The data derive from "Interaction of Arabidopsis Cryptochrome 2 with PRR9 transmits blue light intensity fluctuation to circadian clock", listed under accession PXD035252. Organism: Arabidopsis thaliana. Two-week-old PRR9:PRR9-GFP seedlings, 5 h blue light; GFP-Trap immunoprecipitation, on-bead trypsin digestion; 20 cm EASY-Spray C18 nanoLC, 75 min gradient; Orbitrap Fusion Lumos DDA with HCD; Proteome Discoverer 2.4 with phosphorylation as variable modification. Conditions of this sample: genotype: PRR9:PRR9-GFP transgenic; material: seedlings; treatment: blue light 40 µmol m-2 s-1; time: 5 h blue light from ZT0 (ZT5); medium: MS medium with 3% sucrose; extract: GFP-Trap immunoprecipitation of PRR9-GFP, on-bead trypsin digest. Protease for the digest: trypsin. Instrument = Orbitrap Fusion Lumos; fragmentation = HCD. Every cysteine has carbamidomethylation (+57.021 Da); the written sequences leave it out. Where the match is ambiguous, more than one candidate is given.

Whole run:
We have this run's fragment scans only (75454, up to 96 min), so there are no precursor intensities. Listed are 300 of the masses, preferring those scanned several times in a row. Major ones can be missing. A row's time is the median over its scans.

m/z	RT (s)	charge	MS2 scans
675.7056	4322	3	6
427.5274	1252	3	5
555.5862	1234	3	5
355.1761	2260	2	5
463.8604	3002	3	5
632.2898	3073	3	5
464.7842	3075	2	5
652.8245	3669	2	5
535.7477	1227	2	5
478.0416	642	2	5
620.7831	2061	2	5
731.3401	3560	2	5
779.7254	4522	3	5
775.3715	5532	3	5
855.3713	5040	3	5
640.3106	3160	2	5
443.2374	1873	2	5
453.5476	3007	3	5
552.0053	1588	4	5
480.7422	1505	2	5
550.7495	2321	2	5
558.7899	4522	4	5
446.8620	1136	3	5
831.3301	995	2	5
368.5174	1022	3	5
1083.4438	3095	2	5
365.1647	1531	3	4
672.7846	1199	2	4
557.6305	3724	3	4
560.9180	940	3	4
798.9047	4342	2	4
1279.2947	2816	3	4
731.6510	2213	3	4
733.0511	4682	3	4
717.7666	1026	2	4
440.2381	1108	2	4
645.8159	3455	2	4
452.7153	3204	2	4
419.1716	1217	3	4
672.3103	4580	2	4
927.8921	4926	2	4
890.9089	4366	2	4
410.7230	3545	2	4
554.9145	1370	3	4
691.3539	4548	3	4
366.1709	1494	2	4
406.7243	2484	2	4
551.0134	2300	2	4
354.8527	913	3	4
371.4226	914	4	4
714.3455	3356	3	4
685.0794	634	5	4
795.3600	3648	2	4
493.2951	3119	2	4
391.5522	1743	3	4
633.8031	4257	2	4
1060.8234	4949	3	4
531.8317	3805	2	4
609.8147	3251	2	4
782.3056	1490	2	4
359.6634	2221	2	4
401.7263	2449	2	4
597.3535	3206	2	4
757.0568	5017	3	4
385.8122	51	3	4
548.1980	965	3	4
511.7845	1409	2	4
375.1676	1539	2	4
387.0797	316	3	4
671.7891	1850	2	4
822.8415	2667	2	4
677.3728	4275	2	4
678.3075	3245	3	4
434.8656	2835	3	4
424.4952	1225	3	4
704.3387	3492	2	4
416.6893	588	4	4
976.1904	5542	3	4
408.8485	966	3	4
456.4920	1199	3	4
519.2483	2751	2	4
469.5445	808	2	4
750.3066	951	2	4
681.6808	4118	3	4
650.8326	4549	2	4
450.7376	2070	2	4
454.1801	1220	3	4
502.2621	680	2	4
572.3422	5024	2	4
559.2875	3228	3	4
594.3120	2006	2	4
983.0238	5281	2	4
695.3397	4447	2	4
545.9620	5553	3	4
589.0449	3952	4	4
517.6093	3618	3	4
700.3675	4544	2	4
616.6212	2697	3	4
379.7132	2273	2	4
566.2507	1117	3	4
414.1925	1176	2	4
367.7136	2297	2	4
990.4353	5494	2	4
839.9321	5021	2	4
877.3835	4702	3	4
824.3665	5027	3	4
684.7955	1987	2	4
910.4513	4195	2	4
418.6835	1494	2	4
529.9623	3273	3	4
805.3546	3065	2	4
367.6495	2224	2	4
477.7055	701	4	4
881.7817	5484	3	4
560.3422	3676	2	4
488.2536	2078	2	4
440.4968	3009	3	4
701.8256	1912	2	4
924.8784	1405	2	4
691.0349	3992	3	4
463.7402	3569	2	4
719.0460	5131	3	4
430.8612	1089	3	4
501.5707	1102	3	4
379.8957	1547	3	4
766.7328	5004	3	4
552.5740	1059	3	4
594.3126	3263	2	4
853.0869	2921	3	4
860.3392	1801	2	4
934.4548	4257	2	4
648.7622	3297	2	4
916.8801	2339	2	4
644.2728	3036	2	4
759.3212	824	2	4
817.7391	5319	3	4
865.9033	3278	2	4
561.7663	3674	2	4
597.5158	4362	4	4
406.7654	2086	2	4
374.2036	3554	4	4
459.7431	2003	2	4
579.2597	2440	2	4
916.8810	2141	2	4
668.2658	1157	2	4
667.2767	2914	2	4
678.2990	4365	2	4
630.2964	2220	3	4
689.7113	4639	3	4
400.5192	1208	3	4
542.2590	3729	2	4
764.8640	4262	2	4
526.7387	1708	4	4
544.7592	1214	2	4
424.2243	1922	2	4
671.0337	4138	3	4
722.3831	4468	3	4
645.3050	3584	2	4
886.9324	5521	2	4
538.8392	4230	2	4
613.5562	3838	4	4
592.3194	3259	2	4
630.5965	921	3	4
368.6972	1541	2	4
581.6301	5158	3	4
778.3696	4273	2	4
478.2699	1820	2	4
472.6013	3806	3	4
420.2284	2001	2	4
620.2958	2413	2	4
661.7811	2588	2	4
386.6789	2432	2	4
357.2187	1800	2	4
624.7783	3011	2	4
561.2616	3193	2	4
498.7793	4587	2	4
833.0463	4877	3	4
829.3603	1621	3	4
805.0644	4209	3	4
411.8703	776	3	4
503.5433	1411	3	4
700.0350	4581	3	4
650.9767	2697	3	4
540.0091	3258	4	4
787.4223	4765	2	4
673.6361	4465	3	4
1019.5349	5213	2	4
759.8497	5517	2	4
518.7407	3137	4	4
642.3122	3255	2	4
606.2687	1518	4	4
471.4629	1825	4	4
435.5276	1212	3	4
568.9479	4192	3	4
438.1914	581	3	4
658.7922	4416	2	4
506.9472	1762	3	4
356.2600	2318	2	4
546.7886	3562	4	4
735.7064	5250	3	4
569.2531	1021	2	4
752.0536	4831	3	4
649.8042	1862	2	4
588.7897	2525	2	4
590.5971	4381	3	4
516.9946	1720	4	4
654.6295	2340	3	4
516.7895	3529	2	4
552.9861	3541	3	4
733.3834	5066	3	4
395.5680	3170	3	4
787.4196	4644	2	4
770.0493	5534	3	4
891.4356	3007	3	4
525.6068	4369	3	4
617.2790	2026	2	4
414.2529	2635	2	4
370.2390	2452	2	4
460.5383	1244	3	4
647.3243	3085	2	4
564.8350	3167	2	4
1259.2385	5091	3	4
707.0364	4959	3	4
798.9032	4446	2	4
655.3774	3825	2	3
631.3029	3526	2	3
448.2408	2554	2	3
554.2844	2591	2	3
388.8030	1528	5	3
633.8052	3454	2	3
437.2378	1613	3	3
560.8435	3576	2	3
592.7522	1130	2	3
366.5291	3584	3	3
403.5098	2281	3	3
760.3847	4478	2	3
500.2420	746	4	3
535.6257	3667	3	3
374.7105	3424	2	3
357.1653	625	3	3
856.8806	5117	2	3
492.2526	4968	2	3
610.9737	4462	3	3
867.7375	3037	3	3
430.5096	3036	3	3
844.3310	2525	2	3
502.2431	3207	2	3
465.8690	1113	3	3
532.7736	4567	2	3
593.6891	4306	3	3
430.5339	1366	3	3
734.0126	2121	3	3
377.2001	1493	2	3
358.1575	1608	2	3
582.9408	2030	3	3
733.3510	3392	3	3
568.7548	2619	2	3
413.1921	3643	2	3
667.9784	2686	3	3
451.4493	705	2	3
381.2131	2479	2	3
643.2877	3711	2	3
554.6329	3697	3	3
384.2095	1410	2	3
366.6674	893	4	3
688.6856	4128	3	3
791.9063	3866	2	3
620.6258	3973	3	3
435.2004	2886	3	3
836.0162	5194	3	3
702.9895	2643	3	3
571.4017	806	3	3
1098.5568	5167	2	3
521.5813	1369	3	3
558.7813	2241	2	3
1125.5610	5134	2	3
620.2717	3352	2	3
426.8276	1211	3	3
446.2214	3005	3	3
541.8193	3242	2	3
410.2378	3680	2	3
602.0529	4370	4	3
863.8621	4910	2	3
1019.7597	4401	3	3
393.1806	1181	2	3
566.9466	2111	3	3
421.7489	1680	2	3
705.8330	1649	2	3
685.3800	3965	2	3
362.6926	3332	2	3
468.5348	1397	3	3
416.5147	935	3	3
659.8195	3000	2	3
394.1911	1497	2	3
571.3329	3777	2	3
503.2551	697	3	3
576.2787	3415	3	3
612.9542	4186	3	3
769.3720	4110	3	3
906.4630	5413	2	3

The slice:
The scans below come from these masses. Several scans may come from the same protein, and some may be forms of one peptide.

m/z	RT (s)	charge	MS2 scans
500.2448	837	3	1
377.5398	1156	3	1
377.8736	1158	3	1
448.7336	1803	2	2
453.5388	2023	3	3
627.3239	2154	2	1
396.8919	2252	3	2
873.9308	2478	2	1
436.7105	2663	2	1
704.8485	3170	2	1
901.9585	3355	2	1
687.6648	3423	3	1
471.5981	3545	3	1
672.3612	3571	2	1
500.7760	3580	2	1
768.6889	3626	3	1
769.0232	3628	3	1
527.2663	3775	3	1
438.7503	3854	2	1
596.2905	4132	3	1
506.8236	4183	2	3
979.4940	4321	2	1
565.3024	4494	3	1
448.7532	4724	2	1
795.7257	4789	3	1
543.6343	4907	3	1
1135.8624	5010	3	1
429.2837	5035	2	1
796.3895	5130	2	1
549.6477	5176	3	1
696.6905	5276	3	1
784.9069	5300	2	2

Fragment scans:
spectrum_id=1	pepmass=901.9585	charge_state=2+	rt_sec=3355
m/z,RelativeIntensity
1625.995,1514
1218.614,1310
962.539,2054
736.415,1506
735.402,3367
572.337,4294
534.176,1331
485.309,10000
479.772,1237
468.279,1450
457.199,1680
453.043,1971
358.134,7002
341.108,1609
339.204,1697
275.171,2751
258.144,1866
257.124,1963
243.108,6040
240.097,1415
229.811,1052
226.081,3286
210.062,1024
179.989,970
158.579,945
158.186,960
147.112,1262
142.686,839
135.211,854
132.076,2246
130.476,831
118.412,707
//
Peak annotations:
147.112: y1 +K
275.171: y2 +Q
485.309: y4 +PL
572.337: y5 +S
735.402: y6 +Y
243.108: b2 +NQ
358.134: b3 +D
457.199: b4 +V
258.144: y2-NH3
468.279: y4-NH3
226.081: b2-NH3
341.108: b3-NH3
257.124: QQ internal
339.204: PLQ internal
Shortlist:
  NQDVQQQNIYSPLQK [secure]

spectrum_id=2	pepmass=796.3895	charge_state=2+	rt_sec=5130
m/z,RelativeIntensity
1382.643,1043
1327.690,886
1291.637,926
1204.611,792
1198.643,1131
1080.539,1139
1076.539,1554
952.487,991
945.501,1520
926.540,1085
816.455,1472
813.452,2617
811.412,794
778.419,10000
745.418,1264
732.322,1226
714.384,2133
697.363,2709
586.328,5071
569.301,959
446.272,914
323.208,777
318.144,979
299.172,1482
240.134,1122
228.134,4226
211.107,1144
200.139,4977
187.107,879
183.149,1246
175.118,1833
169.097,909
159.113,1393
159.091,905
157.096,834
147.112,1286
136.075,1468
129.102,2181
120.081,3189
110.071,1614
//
Peak annotations:
175.118: y1 +R
446.272: y4 +ALS
745.418: y7 +AID
816.455: y8 +A
945.501: y9 +E
1076.539: y10 +M
1204.611: y11 +Q
1291.637: y12 +S
Shortlist:
  AAASSQMEAAIDALSR [probable]

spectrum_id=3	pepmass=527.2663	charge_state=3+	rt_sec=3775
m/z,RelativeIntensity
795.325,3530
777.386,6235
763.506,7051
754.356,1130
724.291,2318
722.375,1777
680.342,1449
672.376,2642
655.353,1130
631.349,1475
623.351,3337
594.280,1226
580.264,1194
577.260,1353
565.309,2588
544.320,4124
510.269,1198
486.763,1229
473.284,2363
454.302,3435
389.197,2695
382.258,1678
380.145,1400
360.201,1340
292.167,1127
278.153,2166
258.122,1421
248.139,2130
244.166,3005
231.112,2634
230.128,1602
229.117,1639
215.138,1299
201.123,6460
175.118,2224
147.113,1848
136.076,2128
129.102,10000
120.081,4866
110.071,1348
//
Peak annotations:
175.118: y1 +R
360.201: y3 +QG
473.284: y4 +L
544.320: y5 +A
672.376: y6 +Q
724.291: b7
795.325: b8 +A
655.353: y6-NH3
110.071: H immonium
Shortlist:
  EEDHAAAALQALQGR [secure]

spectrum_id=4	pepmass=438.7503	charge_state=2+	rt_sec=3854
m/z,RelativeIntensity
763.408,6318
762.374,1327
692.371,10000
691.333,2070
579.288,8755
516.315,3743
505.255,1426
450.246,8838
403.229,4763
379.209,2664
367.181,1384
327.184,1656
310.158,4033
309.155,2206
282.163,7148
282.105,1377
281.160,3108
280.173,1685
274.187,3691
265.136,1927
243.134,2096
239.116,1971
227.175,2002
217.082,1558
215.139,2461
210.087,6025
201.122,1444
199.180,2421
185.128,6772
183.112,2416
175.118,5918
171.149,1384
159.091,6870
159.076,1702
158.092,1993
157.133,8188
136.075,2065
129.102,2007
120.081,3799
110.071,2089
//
Peak annotations:
175.118: y1 +R
379.209: y3 +GF
450.246: y4 +A
579.288: y5 +E
692.371: y6 +L
763.408: y7 +A
185.128: b2 +LA
158.092: y1-NH3
157.133: a2
215.139: LE-CO internal
243.134: LE internal
120.081: F immonium
Shortlist:
  LALEAGFR [secure]

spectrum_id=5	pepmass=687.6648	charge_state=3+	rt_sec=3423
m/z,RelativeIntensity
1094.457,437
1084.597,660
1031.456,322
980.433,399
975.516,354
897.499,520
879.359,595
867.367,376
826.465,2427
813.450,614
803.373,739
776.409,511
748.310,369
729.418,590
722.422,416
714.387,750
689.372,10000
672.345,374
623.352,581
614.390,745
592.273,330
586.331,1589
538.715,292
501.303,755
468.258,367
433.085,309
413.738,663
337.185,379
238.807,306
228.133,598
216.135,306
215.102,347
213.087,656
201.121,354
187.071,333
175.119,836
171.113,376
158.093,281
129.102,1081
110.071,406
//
Peak annotations:
501.303: y5
614.390: y6 +I
729.418: y7 +D
826.465: y8 +P
413.738: y8++
897.499: y9 +A
216.135: b2 +SK
748.310: b8
879.359: b9 +M
129.102: y1-H2O
538.715: b11-NH3++
Shortlist:
  SKDDSGTGMVDAAPDIGPTVK [probable]

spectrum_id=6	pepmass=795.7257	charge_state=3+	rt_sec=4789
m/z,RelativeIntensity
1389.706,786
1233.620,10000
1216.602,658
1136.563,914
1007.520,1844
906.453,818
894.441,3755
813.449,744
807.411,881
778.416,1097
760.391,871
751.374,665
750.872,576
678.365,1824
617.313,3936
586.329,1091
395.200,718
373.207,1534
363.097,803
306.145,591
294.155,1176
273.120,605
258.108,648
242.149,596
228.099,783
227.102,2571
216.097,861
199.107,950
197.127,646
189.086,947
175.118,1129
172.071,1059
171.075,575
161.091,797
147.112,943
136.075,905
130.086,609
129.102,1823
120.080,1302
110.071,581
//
Peak annotations:
175.118: y1 +R
678.365: y6
807.411: y7 +E
894.441: y8 +S
1007.520: y9 +I
1136.563: y10 +E
1233.620: y11 +P
617.313: y11++
1389.706: y13 +GV
906.453: y17++
189.086: b2 +TS
395.200: y7-H2O++
1216.602: y11-NH3
171.075: b2-H2O
228.099: b3-H2O
161.091: a2
197.127: VP internal
199.107: PE-CO internal
216.097: SQ internal
227.102: PE internal
242.149: QL internal
273.120: GSQ internal
306.145: TFG internal
120.080: F immonium
Shortlist:
  TSGSQLSSTFGVPEISEGGFNKR [probable]

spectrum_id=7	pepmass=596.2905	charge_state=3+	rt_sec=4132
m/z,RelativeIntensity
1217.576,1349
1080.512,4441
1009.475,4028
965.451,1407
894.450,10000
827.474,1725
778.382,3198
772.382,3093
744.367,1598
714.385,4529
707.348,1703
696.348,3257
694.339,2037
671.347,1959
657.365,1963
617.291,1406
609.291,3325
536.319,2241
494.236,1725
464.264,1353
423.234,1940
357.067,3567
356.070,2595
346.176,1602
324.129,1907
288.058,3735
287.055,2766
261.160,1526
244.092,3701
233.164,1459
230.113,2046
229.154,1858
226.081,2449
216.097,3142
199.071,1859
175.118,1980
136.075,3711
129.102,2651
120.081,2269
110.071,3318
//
Peak annotations:
175.118: y1 +R
423.234: y3 +TF
536.319: y4 +L
696.348: y5 +C
894.450: y7 +PT
1009.475: y8 +D
1080.512: y9 +A
1217.576: y10 +H
609.291: y10++
694.339: y12++ +GI
772.382: y14++ +GV
244.092: b2 +NE
707.348: b7
778.382: b8 +A
226.081: b2-H2O
216.097: a2
324.129: HAD internal
110.071: H immonium
120.081: F immonium
Shortlist:
  NEGVGIHADPTCLTFR [favoured]
  NEGVGLHADPTCLTFR [outside chance]
Leucine and isoleucine cannot be told apart here.

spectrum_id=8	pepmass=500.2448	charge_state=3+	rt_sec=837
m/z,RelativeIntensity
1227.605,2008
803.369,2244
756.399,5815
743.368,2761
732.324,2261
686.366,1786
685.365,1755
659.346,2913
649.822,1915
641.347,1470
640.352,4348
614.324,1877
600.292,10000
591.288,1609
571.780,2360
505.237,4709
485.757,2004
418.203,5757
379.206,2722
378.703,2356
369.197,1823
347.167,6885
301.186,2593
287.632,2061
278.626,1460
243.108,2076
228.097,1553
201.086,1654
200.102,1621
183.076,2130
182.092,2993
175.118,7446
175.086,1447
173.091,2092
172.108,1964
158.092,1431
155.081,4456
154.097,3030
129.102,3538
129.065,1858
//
Peak annotations:
175.118: y1 +R
369.197: y3 +GH
640.352: y6 +GTI
485.757: y9++ +DSK
571.780: y11++ +GD
600.292: y12++ +G
649.822: y13++ +V
201.086: b2 +EA
158.092: y1-NH3
591.288: y12-H2O++
183.076: b2-H2O
173.091: a2
Shortlist:
  EAVGGDDSKGTIGHR [secure]

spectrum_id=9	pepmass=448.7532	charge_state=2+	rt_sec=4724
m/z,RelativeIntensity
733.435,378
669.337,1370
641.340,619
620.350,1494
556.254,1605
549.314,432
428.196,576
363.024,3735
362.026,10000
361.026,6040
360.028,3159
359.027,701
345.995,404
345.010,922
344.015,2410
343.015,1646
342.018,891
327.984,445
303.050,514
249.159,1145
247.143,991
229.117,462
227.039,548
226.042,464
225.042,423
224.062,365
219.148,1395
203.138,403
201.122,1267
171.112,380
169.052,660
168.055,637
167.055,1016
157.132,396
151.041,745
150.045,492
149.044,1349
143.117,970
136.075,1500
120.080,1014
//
Peak annotations:
549.314: y5
620.350: y6 +A
733.435: y7 +L
249.159: a2
120.080: F immonium
136.075: Y immonium
Shortlist:
  YLAFLGGR [probable]

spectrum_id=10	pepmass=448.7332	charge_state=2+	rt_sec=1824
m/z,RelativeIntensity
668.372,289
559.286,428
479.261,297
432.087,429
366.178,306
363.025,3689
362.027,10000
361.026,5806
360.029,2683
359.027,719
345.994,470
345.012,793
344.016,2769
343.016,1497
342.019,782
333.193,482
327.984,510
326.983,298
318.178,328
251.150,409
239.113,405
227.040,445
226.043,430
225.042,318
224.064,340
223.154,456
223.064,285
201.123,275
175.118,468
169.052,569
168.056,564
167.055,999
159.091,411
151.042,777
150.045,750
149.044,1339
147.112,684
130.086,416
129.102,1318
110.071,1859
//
Peak annotations:
147.112: y1 +K
333.193: y2 +W
559.286: y4 +PE
239.113: b2 +HT
129.102: y1-H2O
130.086: y1-NH3
110.071: H immonium
159.091: W immonium
Shortlist:
  HTVPEWK [probable]

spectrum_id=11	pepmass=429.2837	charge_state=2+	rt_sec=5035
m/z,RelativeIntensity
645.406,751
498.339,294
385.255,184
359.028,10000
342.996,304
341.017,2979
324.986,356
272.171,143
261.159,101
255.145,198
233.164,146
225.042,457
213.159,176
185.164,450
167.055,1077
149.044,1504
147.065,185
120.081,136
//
Peak annotations:
272.171: y2 +PR
385.255: y3 +I
498.339: y4 +I
645.406: y5 +F
213.159: b2 +VL
255.145: y2-NH3
185.164: a2
120.081: F immonium
Shortlist:
  VLFIIPR [probable]

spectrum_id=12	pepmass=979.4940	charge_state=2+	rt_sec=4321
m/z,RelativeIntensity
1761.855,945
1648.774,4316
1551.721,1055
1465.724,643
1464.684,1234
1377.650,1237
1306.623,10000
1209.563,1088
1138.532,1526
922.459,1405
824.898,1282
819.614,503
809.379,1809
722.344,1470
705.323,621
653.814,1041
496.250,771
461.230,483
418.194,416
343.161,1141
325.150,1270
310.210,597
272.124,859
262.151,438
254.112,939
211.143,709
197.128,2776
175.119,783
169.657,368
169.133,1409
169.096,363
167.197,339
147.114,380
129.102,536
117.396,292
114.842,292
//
Peak annotations:
175.119: y1 +R
262.151: y2 +S
496.250: y4 +AY
722.344: y6 +PE
809.379: y7 +S
922.459: y8 +L
1138.532: y10 +SE
1209.563: y11 +A
1306.623: y12 +P
653.814: y12++
1377.650: y13 +A
1464.684: y14 +S
1551.721: y15 +S
1648.774: y16 +P
824.898: y16++
1761.855: y17 +L
197.128: b2 +VP
310.210: b3 +L
705.323: y6-NH3
169.133: a2
169.096: AP internal
211.143: PL internal
254.112: PSS-H2O internal
272.124: PSS internal
343.161: PSSA internal
Shortlist:
  VPLPSSAPASELSPEAYSR [secure]

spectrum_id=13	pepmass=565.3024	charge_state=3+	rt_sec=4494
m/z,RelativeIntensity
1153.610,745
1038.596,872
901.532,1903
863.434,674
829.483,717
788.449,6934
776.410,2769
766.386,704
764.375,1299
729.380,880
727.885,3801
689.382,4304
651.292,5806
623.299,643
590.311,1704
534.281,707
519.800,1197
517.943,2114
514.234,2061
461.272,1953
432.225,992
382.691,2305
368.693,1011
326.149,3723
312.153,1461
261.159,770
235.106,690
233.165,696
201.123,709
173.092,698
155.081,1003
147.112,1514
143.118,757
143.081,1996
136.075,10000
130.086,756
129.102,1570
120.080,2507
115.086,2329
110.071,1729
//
Peak annotations:
147.112: y1 +K
461.272: y5
590.311: y6 +E
689.382: y7 +V
788.449: y8 +V
901.532: y9 +I
1038.596: y10 +H
519.800: y10++
1153.610: y11 +D
727.885: y14++ +GML
776.410: y15++ +P
517.943: y15+++
143.081: b2 +AA
129.102: y1-H2O
130.086: y1-NH3
115.086: a2
155.081: PG internal
514.234: PGMLD internal
651.292: PGMLDH internal
110.071: H immonium
Shortlist:
  AAPGMLDHIVVETGGVK [secure]

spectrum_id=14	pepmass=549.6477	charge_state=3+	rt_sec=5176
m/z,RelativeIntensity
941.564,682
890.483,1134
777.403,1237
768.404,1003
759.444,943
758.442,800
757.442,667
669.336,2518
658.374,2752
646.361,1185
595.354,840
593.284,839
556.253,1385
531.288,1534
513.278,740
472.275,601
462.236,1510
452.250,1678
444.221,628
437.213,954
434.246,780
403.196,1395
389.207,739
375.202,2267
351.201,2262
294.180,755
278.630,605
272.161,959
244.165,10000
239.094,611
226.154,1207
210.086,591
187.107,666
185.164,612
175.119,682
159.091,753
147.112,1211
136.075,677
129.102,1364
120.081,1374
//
Peak annotations:
147.112: y1 +K
244.165: y2 +P
472.275: y4 +LD
658.374: y6 +SV
757.442: y7 +V
941.564: y9 +AL
758.442: y14++
593.284: b5
777.403: b7 +LA
389.207: b7++
890.483: b8 +L
129.102: y1-H2O
226.154: y2-H2O
646.361: PLNHLA internal
Shortlist:
  MPLNHLALVSVLDPK [secure]

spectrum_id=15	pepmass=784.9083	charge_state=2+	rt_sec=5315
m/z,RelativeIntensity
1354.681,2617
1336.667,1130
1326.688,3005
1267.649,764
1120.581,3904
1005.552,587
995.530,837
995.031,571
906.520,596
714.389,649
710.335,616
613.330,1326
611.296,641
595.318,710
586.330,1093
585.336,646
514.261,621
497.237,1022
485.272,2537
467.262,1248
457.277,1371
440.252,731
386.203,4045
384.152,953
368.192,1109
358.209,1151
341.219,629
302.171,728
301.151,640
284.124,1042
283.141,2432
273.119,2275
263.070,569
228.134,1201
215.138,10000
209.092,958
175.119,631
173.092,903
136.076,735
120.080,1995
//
Peak annotations:
215.138: y2 +PV
302.171: y3 +S
586.330: y11++
611.296: b5
1005.552: b9
1120.581: b10 +D
1267.649: b11 +F
1354.681: b12 +S
1336.667: b12-H2O
283.141: a2
1326.688: a12
120.080: F immonium
136.076: Y immonium
Shortlist:
  FYSGRPIIADFSPV [probable]

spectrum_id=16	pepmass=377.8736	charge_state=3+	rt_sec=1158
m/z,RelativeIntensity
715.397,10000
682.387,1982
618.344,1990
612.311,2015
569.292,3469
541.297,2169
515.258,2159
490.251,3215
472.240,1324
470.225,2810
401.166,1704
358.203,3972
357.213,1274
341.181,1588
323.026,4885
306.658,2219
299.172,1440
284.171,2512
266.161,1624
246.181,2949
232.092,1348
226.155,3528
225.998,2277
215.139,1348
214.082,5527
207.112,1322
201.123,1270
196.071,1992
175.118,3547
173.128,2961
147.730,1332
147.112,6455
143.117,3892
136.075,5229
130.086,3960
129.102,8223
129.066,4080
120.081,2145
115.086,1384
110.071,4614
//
Peak annotations:
147.112: y1 +K
246.181: y2 +V
490.251: y4 +DE
618.344: y5 +K
715.397: y6 +P
358.203: y6++
129.066: b2 +AG
129.102: y1-H2O
130.086: y1-NH3
357.213: y3-H2O
472.240: y4-H2O
214.082: GSS-H2O internal
232.092: GSS internal
341.181: PKD internal
470.225: PKDE internal
569.292: PKDEV internal
Shortlist:
  AGSSLPKDEVK via the M+1 peak [secure]

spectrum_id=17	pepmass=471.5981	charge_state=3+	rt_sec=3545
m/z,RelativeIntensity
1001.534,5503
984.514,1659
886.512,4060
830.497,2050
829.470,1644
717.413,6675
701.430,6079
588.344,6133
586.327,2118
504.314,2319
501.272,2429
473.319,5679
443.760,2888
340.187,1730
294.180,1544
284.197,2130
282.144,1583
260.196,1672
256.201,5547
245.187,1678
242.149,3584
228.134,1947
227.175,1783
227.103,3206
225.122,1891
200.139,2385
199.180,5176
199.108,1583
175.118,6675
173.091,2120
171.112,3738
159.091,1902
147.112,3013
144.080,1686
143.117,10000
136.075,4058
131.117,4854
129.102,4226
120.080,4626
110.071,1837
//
Peak annotations:
175.118: y1 +R
473.319: y4 +GLK
588.344: y5 +D
701.430: y6 +L
886.512: y8 +GQ
443.760: y8++
1001.534: y9 +D
501.272: y9++
586.327: y11++ +GI
242.149: b2 +LQ
200.139: y3-NH3++
984.514: y9-NH3
225.122: b2-NH3
282.144: b3-NH3
Shortlist:
  LQGIDGQLDGLKR [secure]

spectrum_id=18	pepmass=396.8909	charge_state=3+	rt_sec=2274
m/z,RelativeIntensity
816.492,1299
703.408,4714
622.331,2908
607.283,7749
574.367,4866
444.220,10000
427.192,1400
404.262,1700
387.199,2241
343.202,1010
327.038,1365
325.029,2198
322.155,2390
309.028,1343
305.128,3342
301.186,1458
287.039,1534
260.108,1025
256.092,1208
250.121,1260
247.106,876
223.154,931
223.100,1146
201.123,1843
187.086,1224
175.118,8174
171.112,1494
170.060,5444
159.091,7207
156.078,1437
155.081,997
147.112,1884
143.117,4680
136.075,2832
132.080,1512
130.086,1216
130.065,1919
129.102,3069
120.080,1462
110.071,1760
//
Peak annotations:
175.118: y1 +R
404.262: y3 +TK
574.367: y5 +GI
703.408: y6 +E
816.492: y7 +I
171.112: b2 +VA
343.202: y6-H2O++
143.117: a2
Shortlist:
  VASDIEGITKR [secure]

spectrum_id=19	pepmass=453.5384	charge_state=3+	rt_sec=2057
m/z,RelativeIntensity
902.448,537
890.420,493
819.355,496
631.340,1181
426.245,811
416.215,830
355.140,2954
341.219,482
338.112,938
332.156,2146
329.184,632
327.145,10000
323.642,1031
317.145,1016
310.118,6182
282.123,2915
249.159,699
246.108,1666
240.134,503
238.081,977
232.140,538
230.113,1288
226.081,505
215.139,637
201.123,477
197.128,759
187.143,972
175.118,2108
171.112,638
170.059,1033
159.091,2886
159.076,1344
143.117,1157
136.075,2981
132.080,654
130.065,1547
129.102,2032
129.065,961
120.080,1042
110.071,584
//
Peak annotations: -
Shortlist: unassigned

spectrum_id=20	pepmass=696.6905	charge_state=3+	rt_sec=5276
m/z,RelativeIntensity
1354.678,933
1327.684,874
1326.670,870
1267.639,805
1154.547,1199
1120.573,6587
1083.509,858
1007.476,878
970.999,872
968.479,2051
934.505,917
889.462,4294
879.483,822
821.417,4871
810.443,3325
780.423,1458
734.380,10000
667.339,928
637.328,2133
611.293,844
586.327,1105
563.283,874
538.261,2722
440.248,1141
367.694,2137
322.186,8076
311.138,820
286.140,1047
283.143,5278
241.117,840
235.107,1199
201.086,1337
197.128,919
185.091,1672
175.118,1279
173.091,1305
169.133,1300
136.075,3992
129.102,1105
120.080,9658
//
Compared with scan 15, the neutral mass is about 519.25 Da heavier. The peaks in common include that scan's b5, b10, b11 and b12. Shifted by that mass: that scan's y2 to 734.380 (y6 here).
Peak annotations:
175.118: y1 +R
322.186: y2 +F
538.261: y4 +TD
637.328: y5 +V
734.380: y6 +P
367.694: y6++
968.479: y8 +FS
1083.509: y9 +D
1154.547: y10 +A
889.462: y16++
970.999: y17++ +Y
311.138: b2 +FY
611.293: b5 +SGR
934.505: b8 +PII
1120.573: b10 +AD
1267.639: b11 +F
1354.678: b12 +S
283.143: a2
169.133: PV-CO internal
185.091: SP internal
197.128: PV internal
235.107: FS internal
120.080: F immonium
136.075: Y immonium
Shortlist:
  FYSGRPIIADFSPVTDFR [secure]

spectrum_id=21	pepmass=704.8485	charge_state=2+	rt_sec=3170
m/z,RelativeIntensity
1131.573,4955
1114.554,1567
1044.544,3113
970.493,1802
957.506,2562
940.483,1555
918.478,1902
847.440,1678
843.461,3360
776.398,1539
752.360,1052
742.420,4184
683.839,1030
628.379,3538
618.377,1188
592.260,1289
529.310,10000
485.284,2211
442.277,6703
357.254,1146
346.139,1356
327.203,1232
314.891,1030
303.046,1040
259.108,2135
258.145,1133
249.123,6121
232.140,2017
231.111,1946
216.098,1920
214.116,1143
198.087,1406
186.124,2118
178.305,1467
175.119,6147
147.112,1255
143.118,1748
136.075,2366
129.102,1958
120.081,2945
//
Peak annotations:
175.119: y1 +R
232.140: y2 +G
442.277: y4 +PL
529.310: y5 +S
628.379: y6 +V
742.420: y7 +N
843.461: y8 +T
957.506: y9 +N
1044.544: y10 +S
1131.573: y11 +S
940.483: y9-NH3
1114.554: y11-NH3
259.108: b2-H2O
346.139: b3-H2O
249.123: a2
186.124: NV-CO internal
198.087: NT-H2O internal
214.116: NV internal
216.098: NT internal
120.081: F immonium
Shortlist:
  EFSSNTNVSPLGR via the M+1 peak [secure]

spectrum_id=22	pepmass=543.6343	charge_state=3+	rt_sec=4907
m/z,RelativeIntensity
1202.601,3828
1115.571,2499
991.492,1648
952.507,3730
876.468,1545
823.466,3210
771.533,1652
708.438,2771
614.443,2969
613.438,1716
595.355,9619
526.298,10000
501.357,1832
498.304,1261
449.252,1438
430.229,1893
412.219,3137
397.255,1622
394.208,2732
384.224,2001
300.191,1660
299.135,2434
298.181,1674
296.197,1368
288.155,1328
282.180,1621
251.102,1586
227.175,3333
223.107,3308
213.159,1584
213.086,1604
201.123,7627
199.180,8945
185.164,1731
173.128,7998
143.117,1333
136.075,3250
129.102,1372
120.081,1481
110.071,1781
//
Peak annotations:
397.255: y3 +HLK
498.304: y4 +T
595.355: y5 +P
298.181: y5++
708.438: y6 +L
823.466: y7 +D
952.507: y8 +E
1115.571: y9 +Y
1202.601: y10 +S
227.175: b2 +IL
129.102: y1-H2O
296.197: b3-H2O
199.180: a2
173.128: LS-CO internal
201.123: LS internal
223.107: SY-CO internal
251.102: SY internal
288.155: SLS internal
449.252: LPTH internal
110.071: H immonium
136.075: Y immonium
Shortlist:
  ILSLSYEDLPTHLK [secure]

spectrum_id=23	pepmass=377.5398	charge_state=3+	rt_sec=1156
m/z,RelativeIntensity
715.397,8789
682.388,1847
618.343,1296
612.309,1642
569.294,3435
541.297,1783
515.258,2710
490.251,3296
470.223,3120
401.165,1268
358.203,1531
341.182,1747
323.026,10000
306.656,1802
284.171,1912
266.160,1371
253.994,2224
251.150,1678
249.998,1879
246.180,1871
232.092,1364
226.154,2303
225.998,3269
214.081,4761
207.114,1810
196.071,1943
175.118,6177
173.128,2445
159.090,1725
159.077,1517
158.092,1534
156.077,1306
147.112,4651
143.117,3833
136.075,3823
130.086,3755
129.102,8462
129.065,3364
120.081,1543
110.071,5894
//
Peak annotations:
147.112: y1 +K
246.180: y2 +V
490.251: y4 +DE
618.343: y5 +K
715.397: y6 +P
358.203: y6++
129.065: b2 +AG
129.102: y1-H2O
130.086: y1-NH3
214.081: GSS-H2O internal
232.092: GSS internal
341.182: PKD internal
470.223: PKDE internal
569.294: PKDEV internal
Shortlist:
  AGSSLPKDEVK [secure]

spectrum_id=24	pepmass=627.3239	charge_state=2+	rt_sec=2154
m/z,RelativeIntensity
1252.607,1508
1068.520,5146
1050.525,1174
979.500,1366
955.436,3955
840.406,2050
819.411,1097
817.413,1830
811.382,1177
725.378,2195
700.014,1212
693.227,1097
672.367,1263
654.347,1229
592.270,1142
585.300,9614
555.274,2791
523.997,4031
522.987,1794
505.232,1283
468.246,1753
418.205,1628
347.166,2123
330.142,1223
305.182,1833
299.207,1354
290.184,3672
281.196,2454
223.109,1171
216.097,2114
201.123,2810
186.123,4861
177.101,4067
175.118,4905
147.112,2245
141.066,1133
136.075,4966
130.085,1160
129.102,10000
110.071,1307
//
Peak annotations:
147.112: y1 +K
305.182: y3 +GT
468.246: y4 +Y
555.274: y5 +S
654.347: y6 +V
725.378: y7 +A
840.406: y8 +D
955.436: y9 +D
1068.520: y10 +L
186.123: b2 +GK
299.207: b3 +L
129.102: y1-H2O
130.085: y1-NH3
1050.525: y10-H2O
281.196: b3-H2O
136.075: Y immonium
Shortlist:
  GKLDDAVSYGTK [secure]

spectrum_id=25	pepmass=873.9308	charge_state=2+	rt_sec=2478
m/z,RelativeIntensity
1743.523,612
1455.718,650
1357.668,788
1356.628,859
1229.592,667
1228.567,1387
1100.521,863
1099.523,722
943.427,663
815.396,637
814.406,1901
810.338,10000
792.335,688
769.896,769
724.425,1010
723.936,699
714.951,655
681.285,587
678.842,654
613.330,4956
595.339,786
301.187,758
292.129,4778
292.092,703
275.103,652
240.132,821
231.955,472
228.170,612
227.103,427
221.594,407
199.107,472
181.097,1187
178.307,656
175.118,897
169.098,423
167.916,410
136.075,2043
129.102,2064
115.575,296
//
Peak annotations:
301.187: y3 +GPK
613.330: y6 +PTN
1099.523: y10
1228.567: y11 +E
1455.718: y13 +VK
292.129: b2 +YQ
129.102: y1-H2O
275.103: b2-NH3
136.075: Y immonium
1100.521: y10 13C
Shortlist:
  YQVKEDEEIPTNGPK [probable]

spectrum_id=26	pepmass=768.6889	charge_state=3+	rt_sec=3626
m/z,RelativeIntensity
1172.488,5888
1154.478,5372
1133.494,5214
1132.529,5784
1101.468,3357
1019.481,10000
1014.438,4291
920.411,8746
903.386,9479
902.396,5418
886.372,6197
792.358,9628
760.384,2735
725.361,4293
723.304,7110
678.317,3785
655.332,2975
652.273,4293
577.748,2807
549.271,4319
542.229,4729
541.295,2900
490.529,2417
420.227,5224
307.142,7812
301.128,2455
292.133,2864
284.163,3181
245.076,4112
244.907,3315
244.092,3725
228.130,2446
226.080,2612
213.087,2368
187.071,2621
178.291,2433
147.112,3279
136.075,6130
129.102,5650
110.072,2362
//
Peak annotations:
147.112: y1 +K
307.142: y2 +C
420.227: y3 +L
549.271: y4 +E
678.317: y5 +E
792.358: y6 +N
920.411: y7 +Q
1019.481: y8 +V
187.071: b2 +AD
652.273: b6
723.304: b7 +A
886.372: b8 +Y
1014.438: b9 +Q
1101.468: b10 +S
1172.488: b11 +A
129.102: y1-H2O
902.396: y7-H2O
903.386: y7-NH3
542.229: b10-H2O++
1154.478: b11-H2O
577.748: b11-H2O++
226.080: NE-H2O internal
244.092: NE internal
245.076: DE internal
110.072: H immonium
136.075: Y immonium
Shortlist:
  ADEAQHAYQSALVQNEELCK [secure]

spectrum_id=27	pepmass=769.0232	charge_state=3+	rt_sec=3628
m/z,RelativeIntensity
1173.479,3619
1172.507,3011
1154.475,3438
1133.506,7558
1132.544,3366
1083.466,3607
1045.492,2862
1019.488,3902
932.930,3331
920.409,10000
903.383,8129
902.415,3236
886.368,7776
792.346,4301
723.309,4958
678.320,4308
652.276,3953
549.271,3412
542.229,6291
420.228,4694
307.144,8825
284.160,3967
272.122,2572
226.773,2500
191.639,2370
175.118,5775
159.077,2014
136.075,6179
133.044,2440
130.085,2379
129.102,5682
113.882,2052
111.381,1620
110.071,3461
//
Peak annotations:
307.144: y2 +CK
420.228: y3 +L
549.271: y4 +E
678.320: y5 +E
792.346: y6 +N
920.409: y7 +Q
1019.488: y8 +V
1132.544: y9 +L
652.276: b6
723.309: b7 +A
886.368: b8 +Y
1172.507: b11 +QSA
129.102: y1-H2O
130.085: y1-NH3
902.415: y7-H2O
903.383: y7-NH3
1083.466: b10-H2O
542.229: b10-H2O++
1154.475: b11-H2O
159.077: a2
110.071: H immonium
133.044: C(cam) immonium
136.075: Y immonium
Shortlist:
  ADEAQHAYQSALVQNEELCK via the M+1 peak [secure]

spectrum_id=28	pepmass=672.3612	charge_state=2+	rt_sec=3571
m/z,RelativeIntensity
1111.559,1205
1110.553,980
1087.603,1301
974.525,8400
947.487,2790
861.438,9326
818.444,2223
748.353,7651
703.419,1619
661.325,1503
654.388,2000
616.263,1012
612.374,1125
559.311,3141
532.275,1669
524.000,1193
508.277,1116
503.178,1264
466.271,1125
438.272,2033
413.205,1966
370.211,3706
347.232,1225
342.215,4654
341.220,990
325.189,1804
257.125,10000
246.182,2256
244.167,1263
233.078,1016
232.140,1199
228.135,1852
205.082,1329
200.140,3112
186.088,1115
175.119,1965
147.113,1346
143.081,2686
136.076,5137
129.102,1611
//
Peak annotations:
147.113: y1 +K
246.182: y2 +V
532.275: y5 +NGD
661.325: y6 +E
748.353: y7 +S
861.438: y8 +L
974.525: y9 +L
1087.603: y10 +I
143.081: b2 +AA
257.125: b3 +N
370.211: b4 +I
129.102: y1-H2O
466.271: b5-NH3
342.215: a4
186.088: AN internal
200.140: NI-CO internal
228.135: NI internal
341.220: NIL internal
Shortlist:
  AANILLSENGDVK [secure]

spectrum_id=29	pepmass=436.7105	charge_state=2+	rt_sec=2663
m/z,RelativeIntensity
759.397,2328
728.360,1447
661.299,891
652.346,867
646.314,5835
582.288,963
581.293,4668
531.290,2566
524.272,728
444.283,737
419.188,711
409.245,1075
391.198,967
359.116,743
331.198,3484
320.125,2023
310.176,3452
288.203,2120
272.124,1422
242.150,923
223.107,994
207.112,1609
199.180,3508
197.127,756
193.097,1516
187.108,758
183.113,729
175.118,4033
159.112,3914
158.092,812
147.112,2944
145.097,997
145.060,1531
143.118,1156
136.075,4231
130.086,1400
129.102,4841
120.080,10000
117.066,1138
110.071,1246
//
Peak annotations:
147.112: y1 +K
310.176: y2 +Y
409.245: y3 +V
524.272: y4 +D
581.293: y5 +G
728.360: y6 +F
145.060: b2 +GS
129.102: y1-H2O
130.086: y1-NH3
117.066: a2
272.124: GDV internal
320.125: FGD internal
120.080: F immonium
136.075: Y immonium
Shortlist:
  GSFGDVYK [secure]

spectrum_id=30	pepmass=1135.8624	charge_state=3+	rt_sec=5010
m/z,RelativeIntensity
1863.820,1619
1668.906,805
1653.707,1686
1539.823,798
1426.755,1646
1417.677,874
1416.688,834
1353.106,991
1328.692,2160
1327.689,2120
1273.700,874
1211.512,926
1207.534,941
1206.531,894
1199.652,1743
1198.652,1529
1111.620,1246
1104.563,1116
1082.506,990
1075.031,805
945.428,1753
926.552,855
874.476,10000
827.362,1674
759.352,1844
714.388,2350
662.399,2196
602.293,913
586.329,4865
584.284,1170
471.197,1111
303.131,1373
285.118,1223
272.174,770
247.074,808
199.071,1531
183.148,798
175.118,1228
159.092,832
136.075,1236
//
Peak annotations:
175.118: y1 +R
759.352: y9
945.428: y10 +W
1082.506: y11 +H
1211.512: y12 +E
1653.707: y16
827.362: y16++
1863.820: y18 +PL
1353.106: y27++
303.131: b3 +SNT
602.293: b5 +WL
285.118: b3-H2O
471.197: b4-H2O
584.284: b5-H2O
159.092: W immonium
Shortlist:
  SNTWLVPSPVSESASPLPTEDEHWGGNGGGQGR [probable]

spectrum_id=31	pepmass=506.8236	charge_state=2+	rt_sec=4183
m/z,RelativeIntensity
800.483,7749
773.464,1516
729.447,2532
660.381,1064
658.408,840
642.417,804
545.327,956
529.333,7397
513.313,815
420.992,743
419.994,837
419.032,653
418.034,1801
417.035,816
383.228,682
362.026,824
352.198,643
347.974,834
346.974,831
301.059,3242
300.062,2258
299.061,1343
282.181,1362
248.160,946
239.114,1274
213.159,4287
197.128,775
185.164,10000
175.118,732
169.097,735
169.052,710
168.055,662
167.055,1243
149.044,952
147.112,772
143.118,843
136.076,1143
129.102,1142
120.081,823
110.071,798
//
Peak annotations:
147.112: y1 +K
248.160: y2 +T
529.333: y5 +PAL
642.417: y6 +I
729.447: y7 +S
800.483: y8 +A
213.159: b2 +LV
129.102: y1-H2O
185.164: a2
169.097: PA internal
282.181: IPA internal
383.228: PALT internal
Shortlist:
  LVASIPALTK [secure]

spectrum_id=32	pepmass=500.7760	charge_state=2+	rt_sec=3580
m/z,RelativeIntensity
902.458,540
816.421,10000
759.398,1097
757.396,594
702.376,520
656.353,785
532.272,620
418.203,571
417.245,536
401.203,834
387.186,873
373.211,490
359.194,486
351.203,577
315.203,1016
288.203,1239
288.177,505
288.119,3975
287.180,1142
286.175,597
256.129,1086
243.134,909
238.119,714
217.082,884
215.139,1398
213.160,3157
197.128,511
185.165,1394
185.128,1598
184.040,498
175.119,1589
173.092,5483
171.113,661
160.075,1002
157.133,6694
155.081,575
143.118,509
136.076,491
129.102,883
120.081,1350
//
Peak annotations:
175.119: y1 +R
288.203: y2 +L
417.245: y3 +E
532.272: y4 +D
702.376: y6 +GL
759.398: y7 +G
816.421: y8 +G
185.128: b2 +AI
157.133: a2
143.118: IG-CO internal
171.113: IG internal
215.139: EL-CO internal
243.134: EL internal
Shortlist:
  AIGGGLDELR [secure]

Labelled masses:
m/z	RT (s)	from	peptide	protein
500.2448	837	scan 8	EAVGGDDSKGTIGHR	non-specific serine/threonine protein kinase (Q9MAI7)
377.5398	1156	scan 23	AGSSLPKDEVK	Ribosome-recycling factor, chloroplastic (Q6NQM0)
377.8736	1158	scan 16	AGSSLPKDEVK via the M+1 peak	Ribosome-recycling factor, chloroplastic (Q6NQM0)
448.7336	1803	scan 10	HTVPEWK	RPP8 (or a close relative)
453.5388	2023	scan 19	unassigned	-
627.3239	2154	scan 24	GKLDDAVSYGTK	REC3
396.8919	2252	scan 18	VASDIEGITKR	RPP8 (or a close relative)
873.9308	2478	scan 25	YQVKEDEEIPTNGPK	non-specific serine/threonine protein kinase (Q9MAI7)
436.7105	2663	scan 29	GSFGDVYK	non-specific serine/threonine protein kinase (Q9MAI7)
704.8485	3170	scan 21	EFSSNTNVSPLGR via the M+1 peak	a variant or close relative of non-specific serine/threonine protein kinase (Q9MAI7)
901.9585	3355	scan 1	NQDVQQQNIYSPLQK	REC3
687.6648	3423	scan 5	SKDDSGTGMVDAAPDIGPTVK	Ribosome-recycling factor, chloroplastic (Q6NQM0)
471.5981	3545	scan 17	LQGIDGQLDGLKR	RPP8
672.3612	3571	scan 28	AANILLSENGDVK	non-specific serine/threonine protein kinase (Q9MAI7)
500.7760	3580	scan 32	AIGGGLDELR	XI-1
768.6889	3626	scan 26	ADEAQHAYQSALVQNEELCK	XI-1
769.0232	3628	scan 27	ADEAQHAYQSALVQNEELCK via the M+1 peak	XI-1
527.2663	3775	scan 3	EEDHAAAALQALQGR	U2AF35B
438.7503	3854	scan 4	LALEAGFR	non-specific serine/threonine protein kinase (Q9MAI7)
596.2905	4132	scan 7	NEGVGIHADPTCLTFR (I or L uncertain)	RPP8 (or a close relative)
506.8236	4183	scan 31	LVASIPALTK	Ribosome-recycling factor, chloroplastic (Q6NQM0)
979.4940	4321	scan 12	VPLPSSAPASELSPEAYSR	RH14
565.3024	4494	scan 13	AAPGMLDHIVVETGGVK	Ribosome-recycling factor, chloroplastic (Q6NQM0)
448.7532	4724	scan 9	YLAFLGGR	XI-1
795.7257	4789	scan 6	TSGSQLSSTFGVPEISEGGFNKR	non-specific serine/threonine protein kinase (Q9MAI7)
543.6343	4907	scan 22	ILSLSYEDLPTHLK	RPP8 (or a close relative)
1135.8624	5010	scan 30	SNTWLVPSPVSESASPLPTEDEHWGGNGGGQGR	REC3
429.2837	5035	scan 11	VLFIIPR	non-specific serine/threonine protein kinase (Q9MAI7)
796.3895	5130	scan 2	AAASSQMEAAIDALSR	Ribosome-recycling factor, chloroplastic (Q6NQM0)
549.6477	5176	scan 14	MPLNHLALVSVLDPK	Ribosome-recycling factor, chloroplastic (Q6NQM0)
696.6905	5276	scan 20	FYSGRPIIADFSPVTDFR	U2AF35B (or a close relative)
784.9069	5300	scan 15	FYSGRPIIADFSPV	U2AF35B (or a close relative)

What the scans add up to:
- Scans 1, 24 and 30: 3 peptides of Protein REDUCED CHLOROPLAST COVERAGE 3 (REC3, F4HZK4). These scans cover residues 269-301, 862-873 and 1241-1255 of its 1608 residues.
- Scans 2, 5, 13, 14, 16, 23 and 31: 6 peptides of Ribosome-recycling factor, chloroplastic (At3g01800, Q6NQM0). These scans cover residues 70-106, 116-147, 182-191 and 226-236 of its 267 residues.
- Scans 3, 15 and 20: 3 peptides of Splicing factor U2af small subunit B (U2AF35B, Q9FMY5). These scans cover residues 118-150 of its 283 residues. 2 of the peptides could also come from a close relative.
- Scans 4, 6, 8, 11, 21, 25, 28 and 29: 8 peptides of non-specific serine/threonine protein kinase (Q9MAI7) or of its close relatives.
- Scans 7, 10, 17, 18 and 22: 5 peptides of Disease resistance protein RPP8 (RPP8, Q8W4J9). These scans cover residues 24-36, 108-118, 302-317, 378-384 and 411-424 of its 908 residues. 4 of the peptides could also come from a close relative.
- Scans 9, 26, 27 and 32: 3 peptides of Myosin-5 (XI-1, Q39160). These scans cover residues 169-176, 992-1011 and 1229-1238 of its 1520 residues.